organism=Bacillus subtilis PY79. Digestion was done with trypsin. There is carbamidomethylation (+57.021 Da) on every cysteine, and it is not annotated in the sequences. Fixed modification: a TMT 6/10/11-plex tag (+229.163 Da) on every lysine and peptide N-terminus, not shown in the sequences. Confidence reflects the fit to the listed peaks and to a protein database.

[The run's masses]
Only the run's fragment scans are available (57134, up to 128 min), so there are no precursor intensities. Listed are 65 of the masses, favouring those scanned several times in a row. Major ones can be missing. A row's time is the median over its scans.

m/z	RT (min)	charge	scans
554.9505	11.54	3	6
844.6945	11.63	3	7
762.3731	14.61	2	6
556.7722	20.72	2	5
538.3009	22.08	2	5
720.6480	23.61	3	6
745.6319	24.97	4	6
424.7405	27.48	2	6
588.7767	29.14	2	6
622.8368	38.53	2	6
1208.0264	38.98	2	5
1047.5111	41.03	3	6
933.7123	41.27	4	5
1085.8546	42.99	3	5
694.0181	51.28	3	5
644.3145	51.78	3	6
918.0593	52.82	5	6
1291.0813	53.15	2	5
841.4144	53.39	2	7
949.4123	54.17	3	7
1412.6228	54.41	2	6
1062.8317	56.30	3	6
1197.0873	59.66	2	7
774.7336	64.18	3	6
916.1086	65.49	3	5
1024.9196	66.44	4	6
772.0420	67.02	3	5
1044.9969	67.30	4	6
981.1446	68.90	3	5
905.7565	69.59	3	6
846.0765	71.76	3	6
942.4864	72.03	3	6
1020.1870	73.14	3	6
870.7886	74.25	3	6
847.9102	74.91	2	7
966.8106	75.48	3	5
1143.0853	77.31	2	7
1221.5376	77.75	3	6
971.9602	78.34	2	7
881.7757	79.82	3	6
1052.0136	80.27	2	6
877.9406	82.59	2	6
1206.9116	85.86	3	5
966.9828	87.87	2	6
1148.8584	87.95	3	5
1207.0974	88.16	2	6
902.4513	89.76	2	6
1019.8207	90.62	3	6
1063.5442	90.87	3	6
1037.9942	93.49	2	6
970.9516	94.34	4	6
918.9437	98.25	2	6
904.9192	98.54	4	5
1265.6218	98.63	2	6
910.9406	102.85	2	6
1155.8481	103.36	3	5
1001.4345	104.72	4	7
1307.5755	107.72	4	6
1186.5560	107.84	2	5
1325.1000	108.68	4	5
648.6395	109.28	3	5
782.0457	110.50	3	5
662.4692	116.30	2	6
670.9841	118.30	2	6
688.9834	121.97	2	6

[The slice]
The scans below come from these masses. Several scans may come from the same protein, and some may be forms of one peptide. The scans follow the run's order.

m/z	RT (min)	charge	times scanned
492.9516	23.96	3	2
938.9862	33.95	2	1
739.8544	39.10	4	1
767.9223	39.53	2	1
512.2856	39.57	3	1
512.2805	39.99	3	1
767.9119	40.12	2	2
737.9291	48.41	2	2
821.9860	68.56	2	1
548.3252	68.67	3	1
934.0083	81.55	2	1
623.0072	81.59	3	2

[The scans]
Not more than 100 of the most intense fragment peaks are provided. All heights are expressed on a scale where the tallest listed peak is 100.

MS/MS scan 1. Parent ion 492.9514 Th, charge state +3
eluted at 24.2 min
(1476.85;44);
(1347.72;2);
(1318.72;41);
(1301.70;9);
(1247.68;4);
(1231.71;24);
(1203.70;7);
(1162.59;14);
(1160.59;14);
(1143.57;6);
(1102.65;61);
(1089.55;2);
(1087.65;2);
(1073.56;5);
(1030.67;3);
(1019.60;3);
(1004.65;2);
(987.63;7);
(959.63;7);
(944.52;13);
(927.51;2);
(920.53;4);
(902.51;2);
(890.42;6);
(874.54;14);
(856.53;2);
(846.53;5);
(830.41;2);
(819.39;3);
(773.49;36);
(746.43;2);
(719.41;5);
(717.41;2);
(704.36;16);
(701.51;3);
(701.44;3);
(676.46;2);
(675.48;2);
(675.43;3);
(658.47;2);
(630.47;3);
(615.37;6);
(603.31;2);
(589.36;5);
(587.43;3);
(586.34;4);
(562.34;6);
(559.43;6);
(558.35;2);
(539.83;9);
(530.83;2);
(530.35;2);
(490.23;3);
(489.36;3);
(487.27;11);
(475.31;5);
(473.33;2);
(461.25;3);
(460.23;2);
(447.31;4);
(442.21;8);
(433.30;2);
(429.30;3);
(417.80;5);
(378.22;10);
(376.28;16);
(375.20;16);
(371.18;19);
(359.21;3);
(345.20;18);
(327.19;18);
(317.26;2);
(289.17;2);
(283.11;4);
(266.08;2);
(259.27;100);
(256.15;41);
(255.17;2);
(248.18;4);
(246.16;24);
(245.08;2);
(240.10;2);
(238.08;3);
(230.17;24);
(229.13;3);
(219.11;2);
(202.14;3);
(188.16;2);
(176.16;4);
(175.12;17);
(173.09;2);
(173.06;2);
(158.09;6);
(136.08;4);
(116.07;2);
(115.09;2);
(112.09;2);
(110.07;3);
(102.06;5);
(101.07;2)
Shortlist:
  KADTLDEAR (0.99)
Source protein: Pyrimidine-nucleoside phosphorylase (pdp, P39142)
What each peak is:
imm. E 102.06
imm. R-NH3 112.09
y1-NH3 158.09
y1 175.12
y2-NH3 229.13
intact tag 230.17
y2 246.16
y3 375.20
prec-NH3 3+ 487.27
y4 490.23
a1 559.43
b1 587.43
y5 603.31
a2 630.47
b2 658.47
y6 704.36
b3 773.49
y7 819.39
b4-H2O 856.53
b4 874.54
y8 890.42
a5 959.63
b5 987.63
b6 1102.65
a7 1203.70
b7 1231.71
prec 1476.85

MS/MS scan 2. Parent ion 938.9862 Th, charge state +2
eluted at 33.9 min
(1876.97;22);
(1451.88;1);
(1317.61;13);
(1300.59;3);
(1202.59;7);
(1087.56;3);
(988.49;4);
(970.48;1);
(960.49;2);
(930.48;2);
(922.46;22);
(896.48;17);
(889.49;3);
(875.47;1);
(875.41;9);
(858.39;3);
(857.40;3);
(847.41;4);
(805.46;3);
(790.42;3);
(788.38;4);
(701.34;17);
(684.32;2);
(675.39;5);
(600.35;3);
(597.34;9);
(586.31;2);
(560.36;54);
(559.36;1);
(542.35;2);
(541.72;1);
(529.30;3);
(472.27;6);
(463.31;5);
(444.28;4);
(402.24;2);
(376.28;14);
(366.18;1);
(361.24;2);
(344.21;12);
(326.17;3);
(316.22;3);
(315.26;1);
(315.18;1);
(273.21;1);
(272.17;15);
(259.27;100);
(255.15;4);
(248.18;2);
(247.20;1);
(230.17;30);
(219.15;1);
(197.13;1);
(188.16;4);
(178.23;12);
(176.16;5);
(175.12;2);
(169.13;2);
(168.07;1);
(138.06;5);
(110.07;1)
Shortlist:
  NQGGDSSIVDDPSK (0.99)
Source protein: Pyrimidine-nucleoside phosphorylase (pdp, P39142)
What each peak is:
intact tag 230.17
a1 316.22
b1 344.21
y1 376.28
a2 444.28
y2 463.31
b2 472.27
b3 529.30
y3-H2O 542.35
y3 560.36
b4 586.31
y4 675.39
b5-NH3 684.32
b5 701.34
b6 788.38
y5 790.42
a7 847.41
b7-H2O 857.40
b7-NH3 858.39
b7 875.41
y6 889.49
prec-NH3 2+ 930.48
a8 960.49
b8-H2O 970.48
b8 988.49
b9 1087.56
b10 1202.59
b11-NH3 1300.59
b11 1317.61
prec 1876.97

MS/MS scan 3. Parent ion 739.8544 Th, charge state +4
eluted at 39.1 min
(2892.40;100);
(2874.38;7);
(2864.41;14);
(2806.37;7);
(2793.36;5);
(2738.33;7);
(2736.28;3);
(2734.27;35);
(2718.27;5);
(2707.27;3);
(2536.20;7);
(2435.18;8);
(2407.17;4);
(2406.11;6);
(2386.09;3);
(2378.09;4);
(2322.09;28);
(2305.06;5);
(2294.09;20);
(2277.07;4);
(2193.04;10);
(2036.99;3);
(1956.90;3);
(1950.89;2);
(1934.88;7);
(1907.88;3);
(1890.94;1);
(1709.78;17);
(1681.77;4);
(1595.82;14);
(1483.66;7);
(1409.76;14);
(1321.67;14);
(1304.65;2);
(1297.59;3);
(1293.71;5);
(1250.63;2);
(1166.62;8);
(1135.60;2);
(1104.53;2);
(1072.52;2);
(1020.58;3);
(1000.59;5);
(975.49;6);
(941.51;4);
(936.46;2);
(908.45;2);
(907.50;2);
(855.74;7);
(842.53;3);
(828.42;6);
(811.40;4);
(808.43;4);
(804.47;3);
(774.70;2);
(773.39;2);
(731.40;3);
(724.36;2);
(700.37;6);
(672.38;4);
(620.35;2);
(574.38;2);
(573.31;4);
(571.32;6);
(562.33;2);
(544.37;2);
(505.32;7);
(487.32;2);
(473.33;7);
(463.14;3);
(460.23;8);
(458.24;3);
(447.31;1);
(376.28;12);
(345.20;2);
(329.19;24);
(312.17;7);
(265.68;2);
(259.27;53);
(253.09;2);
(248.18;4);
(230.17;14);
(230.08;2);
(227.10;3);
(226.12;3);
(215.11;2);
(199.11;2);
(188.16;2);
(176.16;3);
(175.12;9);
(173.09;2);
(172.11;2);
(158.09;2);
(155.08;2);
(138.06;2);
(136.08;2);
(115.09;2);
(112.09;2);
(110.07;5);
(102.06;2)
Shortlist: no peptide assigned

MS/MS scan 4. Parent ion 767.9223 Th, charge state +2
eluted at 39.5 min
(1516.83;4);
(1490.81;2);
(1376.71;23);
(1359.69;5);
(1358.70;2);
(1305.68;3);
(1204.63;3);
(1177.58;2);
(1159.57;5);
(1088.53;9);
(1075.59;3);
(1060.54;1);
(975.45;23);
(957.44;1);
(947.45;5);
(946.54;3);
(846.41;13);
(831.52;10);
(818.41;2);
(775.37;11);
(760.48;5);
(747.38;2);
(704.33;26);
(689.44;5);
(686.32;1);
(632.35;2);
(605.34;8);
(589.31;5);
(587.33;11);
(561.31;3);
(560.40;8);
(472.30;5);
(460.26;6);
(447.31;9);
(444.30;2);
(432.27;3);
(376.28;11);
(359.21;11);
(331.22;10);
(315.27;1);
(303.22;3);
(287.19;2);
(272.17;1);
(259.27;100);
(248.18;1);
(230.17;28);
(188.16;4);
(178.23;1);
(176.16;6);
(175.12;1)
Shortlist:
  TEEDAAELAK (0.99)
Source protein: Pyrimidine-nucleoside phosphorylase (pdp, P39142)
What each peak is:
intact tag 230.17
a1 303.22
b1 331.22
y1 376.28
a2 432.27
y2 447.31
b2 460.26
y3 560.40
a3 561.31
b3 589.31
b4-H2O 686.32
y4 689.44
b4 704.33
a5 747.38
y5 760.48
b5 775.37
a6 818.41
y6 831.52
b6 846.41
y7 946.54
a7 947.45
b7-H2O 957.44
b7 975.45
a8 1060.54
y8 1075.59
b8 1088.53
b9 1159.57
y9 1204.63

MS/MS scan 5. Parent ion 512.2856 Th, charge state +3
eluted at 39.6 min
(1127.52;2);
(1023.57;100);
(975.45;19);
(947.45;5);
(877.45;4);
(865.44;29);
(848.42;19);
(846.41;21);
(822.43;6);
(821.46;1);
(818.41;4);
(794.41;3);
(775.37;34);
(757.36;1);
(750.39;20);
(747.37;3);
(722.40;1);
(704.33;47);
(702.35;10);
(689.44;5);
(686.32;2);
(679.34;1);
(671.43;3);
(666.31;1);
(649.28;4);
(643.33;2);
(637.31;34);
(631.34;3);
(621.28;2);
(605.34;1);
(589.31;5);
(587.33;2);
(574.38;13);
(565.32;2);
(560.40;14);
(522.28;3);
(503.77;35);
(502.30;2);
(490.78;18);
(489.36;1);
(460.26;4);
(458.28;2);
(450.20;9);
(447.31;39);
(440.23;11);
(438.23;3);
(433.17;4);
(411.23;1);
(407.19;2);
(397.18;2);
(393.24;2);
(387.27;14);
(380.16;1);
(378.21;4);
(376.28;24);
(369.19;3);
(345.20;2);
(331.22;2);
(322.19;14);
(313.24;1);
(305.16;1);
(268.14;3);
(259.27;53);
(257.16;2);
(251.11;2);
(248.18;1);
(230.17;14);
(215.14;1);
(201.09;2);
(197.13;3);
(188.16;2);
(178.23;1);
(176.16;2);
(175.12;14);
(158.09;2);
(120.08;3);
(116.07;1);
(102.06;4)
Same neutral mass as scan 4, in a different charge state and at about the same time. The peaks in common include scan 4's b4, b5, b6, b7, y1, y2, y3 and y4.
Shortlist:
  TEEDAAELAK (0.99)
Source protein: Pyrimidine-nucleoside phosphorylase (pdp, P39142)
What each peak is:
imm. E 102.06
intact tag 230.17
b1 331.22
y1 376.28
y2 447.31
b2 460.26
y3 560.40
b3 589.31
y4-H2O 671.43
b4-H2O 686.32
y4 689.44
b4 704.33
a5 747.37
b5-H2O 757.36
b5 775.37
a6 818.41
b6 846.41
a7 947.45
b7 975.45

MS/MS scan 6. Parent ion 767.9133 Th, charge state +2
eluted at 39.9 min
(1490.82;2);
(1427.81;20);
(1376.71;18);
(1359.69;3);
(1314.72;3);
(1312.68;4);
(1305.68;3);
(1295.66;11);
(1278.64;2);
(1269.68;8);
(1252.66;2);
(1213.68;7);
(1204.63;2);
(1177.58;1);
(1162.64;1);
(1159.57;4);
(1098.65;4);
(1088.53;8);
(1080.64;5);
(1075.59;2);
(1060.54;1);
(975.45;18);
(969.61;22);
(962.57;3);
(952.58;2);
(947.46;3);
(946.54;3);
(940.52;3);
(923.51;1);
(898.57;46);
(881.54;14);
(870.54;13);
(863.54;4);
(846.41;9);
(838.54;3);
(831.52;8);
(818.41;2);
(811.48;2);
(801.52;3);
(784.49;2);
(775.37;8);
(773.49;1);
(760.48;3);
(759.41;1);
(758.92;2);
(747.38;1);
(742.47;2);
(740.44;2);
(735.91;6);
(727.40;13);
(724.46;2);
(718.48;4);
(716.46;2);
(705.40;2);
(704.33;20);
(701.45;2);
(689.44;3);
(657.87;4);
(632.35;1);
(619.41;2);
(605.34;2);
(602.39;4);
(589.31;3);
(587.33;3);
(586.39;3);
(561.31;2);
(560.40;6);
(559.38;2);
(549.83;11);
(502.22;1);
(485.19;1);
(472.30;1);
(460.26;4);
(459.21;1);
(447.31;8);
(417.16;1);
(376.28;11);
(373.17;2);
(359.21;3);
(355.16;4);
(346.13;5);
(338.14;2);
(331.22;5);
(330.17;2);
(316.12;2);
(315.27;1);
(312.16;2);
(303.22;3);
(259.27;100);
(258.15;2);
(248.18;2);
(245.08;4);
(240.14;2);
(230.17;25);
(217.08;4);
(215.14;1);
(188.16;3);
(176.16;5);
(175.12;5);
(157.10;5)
The same precursor as scan 4 and at about the same time. The peaks in common include scan 4's y2, y3, y4, y5, y6, y7, y8 and y9.
Shortlist:
  TEEDAAELAK (0.90)
Source protein: Pyrimidine-nucleoside phosphorylase (pdp, P39142)
What each peak is:
intact tag 230.17
a1 303.22
internal EDA 316.12
b1 331.22
y1 376.28
y2 447.31
b2 460.26
y3 560.40
a3 561.31
b3 589.31
y4 689.44
b4 704.33
y5-H2O 742.47
a5 747.38
prec-H2O 2+ 758.92
prec-NH3 2+ 759.41
y5 760.48
b5 775.37
a6 818.41
y6 831.52
b6 846.41
y7 946.54
a7 947.46
b7 975.45
a8 1060.54
y8 1075.59
b8 1088.53
b9 1159.57
y9 1204.63

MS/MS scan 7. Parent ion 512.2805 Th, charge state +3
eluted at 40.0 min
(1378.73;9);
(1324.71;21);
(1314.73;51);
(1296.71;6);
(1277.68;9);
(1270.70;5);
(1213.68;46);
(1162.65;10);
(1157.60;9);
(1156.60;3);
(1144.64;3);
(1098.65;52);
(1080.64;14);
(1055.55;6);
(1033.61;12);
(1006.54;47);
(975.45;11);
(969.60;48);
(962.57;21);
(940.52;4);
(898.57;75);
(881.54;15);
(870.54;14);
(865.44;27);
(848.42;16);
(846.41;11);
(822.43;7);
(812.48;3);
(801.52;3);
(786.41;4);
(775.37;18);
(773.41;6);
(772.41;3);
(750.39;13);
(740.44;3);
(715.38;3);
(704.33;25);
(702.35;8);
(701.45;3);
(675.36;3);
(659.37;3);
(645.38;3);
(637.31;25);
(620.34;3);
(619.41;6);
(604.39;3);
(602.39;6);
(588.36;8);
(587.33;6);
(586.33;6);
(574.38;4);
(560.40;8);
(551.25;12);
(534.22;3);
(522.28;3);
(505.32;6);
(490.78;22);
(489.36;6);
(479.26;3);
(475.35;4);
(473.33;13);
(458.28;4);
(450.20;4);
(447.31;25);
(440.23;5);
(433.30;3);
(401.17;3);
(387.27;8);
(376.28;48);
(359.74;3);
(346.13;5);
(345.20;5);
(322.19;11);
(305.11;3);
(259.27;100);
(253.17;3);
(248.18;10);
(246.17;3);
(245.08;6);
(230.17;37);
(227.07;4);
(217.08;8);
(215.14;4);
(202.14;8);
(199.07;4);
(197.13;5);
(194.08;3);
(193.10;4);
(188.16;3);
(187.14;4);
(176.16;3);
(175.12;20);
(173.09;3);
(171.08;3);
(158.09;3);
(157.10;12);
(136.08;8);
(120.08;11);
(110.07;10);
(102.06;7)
The same neutral mass as scan 6, in a different charge state and at about the same time. Shared peaks include scan 6's b4, b5, b6, b7, y1, y2 and y3.
Shortlist:
  TEEDAAELAK (0.90)
Source protein: Pyrimidine-nucleoside phosphorylase (pdp, P39142)
What each peak is:
imm. E 102.06
intact tag 230.17
y1 376.28
y2 447.31
y3 560.40
b4 704.33
b5 775.37
b6 846.41
b7 975.45

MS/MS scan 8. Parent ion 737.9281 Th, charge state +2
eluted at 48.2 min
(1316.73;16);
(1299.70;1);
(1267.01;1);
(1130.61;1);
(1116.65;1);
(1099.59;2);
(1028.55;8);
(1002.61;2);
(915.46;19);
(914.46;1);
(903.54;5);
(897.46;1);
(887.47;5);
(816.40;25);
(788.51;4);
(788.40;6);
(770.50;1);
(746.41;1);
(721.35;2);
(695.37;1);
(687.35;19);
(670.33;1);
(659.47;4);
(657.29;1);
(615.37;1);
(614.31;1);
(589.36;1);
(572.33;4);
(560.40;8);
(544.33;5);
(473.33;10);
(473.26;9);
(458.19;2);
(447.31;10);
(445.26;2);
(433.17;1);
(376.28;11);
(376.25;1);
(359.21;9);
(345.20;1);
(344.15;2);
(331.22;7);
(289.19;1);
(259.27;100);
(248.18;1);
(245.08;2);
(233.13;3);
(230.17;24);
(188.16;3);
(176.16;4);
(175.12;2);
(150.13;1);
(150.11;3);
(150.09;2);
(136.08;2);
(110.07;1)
Shortlist:
  ENVDEVIAK (0.99)
Source protein: Pyrimidine-nucleoside phosphorylase (pdp, P39142)
What each peak is:
intact tag 230.17
internal DE 245.08
a1 331.22
internal VDE 344.15
b1 359.21
y1 376.28
a2 445.26
y2 447.31
internal NVDE 458.19
b2 473.26
a3 544.33
y3 560.40
b3 572.33
y4 659.47
b4-NH3 670.33
b4 687.35
y5-H2O 770.50
a5 788.40
y5 788.51
b5 816.40
a6 887.47
b6-H2O 897.46
y6 903.54
b6 915.46
y7 1002.61
b7 1028.55
b8 1099.59
y8 1116.65

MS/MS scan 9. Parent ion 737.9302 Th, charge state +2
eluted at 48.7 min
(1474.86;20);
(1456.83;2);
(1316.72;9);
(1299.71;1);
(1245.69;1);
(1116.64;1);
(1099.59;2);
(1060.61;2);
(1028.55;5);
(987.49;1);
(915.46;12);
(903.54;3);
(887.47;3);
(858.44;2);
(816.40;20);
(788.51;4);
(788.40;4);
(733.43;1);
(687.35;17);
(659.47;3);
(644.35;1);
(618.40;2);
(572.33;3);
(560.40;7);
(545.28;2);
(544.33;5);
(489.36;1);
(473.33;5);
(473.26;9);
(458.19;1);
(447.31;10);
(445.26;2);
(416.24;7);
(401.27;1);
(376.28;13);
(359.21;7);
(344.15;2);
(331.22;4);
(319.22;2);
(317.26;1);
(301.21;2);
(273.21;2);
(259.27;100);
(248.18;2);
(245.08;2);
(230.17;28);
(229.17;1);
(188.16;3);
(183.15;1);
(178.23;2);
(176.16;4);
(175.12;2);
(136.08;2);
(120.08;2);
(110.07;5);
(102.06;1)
The same precursor as scan 8. The peaks in common include scan 8's b8, y1, y2, y3, y4, y5, y6 and y8.
Shortlist:
  ENVDEVIAK (0.99)
Source protein: Pyrimidine-nucleoside phosphorylase (pdp, P39142)
What each peak is:
imm. E 102.06
intact tag 230.17
a1 331.22
internal VDE 344.15
b1 359.21
y1 376.28
a2 445.26
y2 447.31
internal NVDE 458.19
b2 473.26
a3 544.33
y3 560.40
b3 572.33
y4 659.47
b4 687.35
a5 788.40
y5 788.51
b5 816.40
a6 887.47
y6 903.54
b6 915.46
b7 1028.55
b8 1099.59
y8 1116.64
prec 1474.86

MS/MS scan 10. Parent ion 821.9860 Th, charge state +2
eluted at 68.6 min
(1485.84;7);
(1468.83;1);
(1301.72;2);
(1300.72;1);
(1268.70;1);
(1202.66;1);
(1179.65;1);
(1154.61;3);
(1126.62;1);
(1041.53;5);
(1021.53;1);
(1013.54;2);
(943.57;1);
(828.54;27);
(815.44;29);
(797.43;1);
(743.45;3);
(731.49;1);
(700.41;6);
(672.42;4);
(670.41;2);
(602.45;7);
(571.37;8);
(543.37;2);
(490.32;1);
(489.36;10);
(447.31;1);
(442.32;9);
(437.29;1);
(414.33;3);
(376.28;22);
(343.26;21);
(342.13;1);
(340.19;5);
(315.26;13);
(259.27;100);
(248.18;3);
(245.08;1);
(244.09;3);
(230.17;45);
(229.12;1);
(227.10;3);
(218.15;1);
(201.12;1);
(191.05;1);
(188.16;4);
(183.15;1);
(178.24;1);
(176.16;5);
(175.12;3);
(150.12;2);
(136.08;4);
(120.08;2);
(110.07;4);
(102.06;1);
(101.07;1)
Shortlist:
  LVEEDPELLK (0.99)
Source protein: N5-carboxyaminoimidazole ribonucleotide synthase (purK, P12045)
What each peak is:
imm. E 102.06
internal VE-CO 201.12
internal PE 227.10
internal VE 229.12
intact tag 230.17
internal ED 245.08
a1 315.26
internal PEL 340.19
internal EDP 342.13
b1 343.26
y1 376.28
a2 414.33
b2 442.32
y2 489.36
a3 543.37
b3 571.37
y3 602.45
a4 672.42
b4 700.41
y4 731.49
b5-H2O 797.43
b5 815.44
y5 828.54
y6 943.57
a7 1013.54
b7 1041.53
a8 1126.62
b8 1154.61
y9 1300.72

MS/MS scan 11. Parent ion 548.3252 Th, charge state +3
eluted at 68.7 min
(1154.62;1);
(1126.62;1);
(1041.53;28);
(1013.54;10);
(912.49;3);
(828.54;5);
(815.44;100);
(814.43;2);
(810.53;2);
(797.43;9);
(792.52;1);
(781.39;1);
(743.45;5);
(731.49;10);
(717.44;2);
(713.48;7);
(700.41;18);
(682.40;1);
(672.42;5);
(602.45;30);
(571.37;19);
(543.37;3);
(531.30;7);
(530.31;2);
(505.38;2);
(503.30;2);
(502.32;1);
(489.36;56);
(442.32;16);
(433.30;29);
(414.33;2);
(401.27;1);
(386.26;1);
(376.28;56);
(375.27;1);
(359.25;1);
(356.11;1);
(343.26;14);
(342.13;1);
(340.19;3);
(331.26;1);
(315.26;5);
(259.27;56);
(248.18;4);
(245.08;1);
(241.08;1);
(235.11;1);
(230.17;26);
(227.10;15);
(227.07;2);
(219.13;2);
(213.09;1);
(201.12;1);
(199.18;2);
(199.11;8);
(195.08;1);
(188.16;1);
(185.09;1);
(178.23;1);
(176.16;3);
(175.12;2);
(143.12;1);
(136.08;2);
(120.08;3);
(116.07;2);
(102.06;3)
The same neutral mass as scan 10, in a different charge state and at about the same time. Recurring here: scan 10's b5, b7, b8, y1, y2, y3, y4 and y5.
Shortlist:
  LVEEDPELLK (0.99)
Source protein: N5-carboxyaminoimidazole ribonucleotide synthase (purK, P12045)
What each peak is:
imm. E 102.06
internal DP-CO 185.09
internal PE-CO 199.11
internal DP 213.09
internal ED-H2O 227.07
internal PE 227.10
intact tag 230.17
internal ED 245.08
a1 315.26
internal PEL 340.19
internal EDP 342.13
b1 343.26
y1-NH3 359.25
y1 376.28
a2 414.33
b2 442.32
y2 489.36
a3 543.37
b3 571.37
y3 602.45
a4 672.42
b4-H2O 682.40
b4 700.41
y4-H2O 713.48
y4 731.49
b5-H2O 797.43
y5-H2O 810.53
b5 815.44
y5 828.54
b6 912.49
a7 1013.54
b7 1041.53
a8 1126.62
b8 1154.62

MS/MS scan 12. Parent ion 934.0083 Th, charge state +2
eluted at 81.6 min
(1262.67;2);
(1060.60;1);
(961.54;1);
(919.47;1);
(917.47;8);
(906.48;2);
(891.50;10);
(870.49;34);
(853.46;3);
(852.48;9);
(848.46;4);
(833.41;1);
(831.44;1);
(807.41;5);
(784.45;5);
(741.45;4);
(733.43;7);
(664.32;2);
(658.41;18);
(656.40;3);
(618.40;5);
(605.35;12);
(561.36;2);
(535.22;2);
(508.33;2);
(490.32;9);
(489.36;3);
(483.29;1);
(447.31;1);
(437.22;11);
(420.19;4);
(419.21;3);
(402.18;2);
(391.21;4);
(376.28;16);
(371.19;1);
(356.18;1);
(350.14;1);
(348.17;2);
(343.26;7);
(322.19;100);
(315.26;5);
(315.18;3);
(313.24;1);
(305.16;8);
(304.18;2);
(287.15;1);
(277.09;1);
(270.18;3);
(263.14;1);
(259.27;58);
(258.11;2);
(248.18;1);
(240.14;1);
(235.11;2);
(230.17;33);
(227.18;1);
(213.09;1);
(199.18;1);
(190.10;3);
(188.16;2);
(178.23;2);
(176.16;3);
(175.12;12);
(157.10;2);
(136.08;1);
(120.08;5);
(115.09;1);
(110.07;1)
Shortlist:
  IFN[+0.9840]SDVLN[+0.9840]DELK (0.99)
Source protein: Uncharacterized protein YybI (yybI, P37495)
What each peak is:
imm. F 120.08
intact tag 230.17
a1 315.26
b1 343.26
y1 376.28
y2 489.36
b2 490.32
b3 605.35
y3 618.40
y4 733.43
b5 807.41
y5-NH3 831.44
y5 848.46
b6 906.48
y6 961.54
y7 1060.60
y9 1262.67

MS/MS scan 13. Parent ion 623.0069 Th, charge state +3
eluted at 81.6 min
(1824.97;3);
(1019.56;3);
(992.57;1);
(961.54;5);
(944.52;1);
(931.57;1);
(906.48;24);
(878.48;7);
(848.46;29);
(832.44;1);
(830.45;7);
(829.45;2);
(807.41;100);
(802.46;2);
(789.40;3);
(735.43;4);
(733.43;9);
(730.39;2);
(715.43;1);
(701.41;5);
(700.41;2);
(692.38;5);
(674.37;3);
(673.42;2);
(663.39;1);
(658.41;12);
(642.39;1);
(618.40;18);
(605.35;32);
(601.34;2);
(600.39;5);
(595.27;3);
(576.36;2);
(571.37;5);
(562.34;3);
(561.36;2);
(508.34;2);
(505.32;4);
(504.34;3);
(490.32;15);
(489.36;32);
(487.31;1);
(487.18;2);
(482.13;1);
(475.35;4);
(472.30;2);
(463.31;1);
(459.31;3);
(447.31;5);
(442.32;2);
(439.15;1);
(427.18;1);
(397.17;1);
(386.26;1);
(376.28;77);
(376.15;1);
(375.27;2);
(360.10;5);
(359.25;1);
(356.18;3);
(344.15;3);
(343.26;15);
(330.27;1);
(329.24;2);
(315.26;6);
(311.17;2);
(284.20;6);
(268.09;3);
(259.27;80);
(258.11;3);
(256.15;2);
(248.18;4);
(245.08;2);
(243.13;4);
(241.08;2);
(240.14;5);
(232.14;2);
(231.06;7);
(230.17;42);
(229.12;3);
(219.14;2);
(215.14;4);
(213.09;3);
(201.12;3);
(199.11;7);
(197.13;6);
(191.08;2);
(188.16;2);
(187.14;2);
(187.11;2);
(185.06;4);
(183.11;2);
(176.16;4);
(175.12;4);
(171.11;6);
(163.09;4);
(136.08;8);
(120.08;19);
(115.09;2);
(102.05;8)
The same neutral mass as scan 12, in a different charge state and at about the same time. Shared peaks include scan 12's b5, b6, y1, y2, y3, y4, y5 and y6.
Shortlist:
  IFN[+0.9840]SDVLN[+0.9840]DELK (0.99)
Source protein: Uncharacterized protein YybI (yybI, P37495)
What each peak is:
imm. E 102.05
imm. F 120.08
internal LN[+0.9840]-CO 201.12
internal EL-CO 215.14
internal LN[+0.9840] 229.12
intact tag 230.17
internal N[+0.9840]D 231.06
internal EL 243.13
internal DE 245.08
a1 315.26
b1 343.26
internal LN[+0.9840]D 344.15
y1-NH3 359.25
internal N[+0.9840]DE 360.10
y1 376.28
y2 489.36
b2 490.32
y3-H2O 600.39
b3 605.35
y3 618.40
b4-H2O 674.37
b4 692.38
y4-H2O 715.43
y4 733.43
b5-H2O 789.40
b5 807.41
y5-H2O 830.45
y5 848.46
a6 878.48
b6 906.48
y6-NH3 944.52
y6 961.54
b7 1019.56

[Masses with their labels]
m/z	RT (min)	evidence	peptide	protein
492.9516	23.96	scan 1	KADTLDEAR	pdp
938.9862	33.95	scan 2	NQGGDSSIVDDPSK	pdp
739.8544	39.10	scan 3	unlabelled	-
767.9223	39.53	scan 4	TEEDAAELAK	pdp
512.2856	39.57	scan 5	TEEDAAELAK	pdp
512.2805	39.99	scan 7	TEEDAAELAK	pdp
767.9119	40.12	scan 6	TEEDAAELAK	pdp
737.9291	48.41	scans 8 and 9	ENVDEVIAK	pdp
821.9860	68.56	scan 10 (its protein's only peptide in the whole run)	LVEEDPELLK	purK (rests on one peptide)
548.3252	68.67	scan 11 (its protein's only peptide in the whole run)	LVEEDPELLK	purK (rests on one peptide)
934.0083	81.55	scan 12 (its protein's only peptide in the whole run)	IFN[+0.9840]SDVLN[+0.9840]DELK	yybI (rests on one peptide)
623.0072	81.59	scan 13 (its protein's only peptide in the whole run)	IFN[+0.9840]SDVLN[+0.9840]DELK	yybI (rests on one peptide)

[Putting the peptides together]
- Scans 1, 2, 4, 5, 6, 7, 8 and 9: 4 peptides of Pyrimidine-nucleoside phosphorylase (pdp, P39142). These scans cover residues 210-219, 285-293, 315-328 and 402-410 of its 433 residues.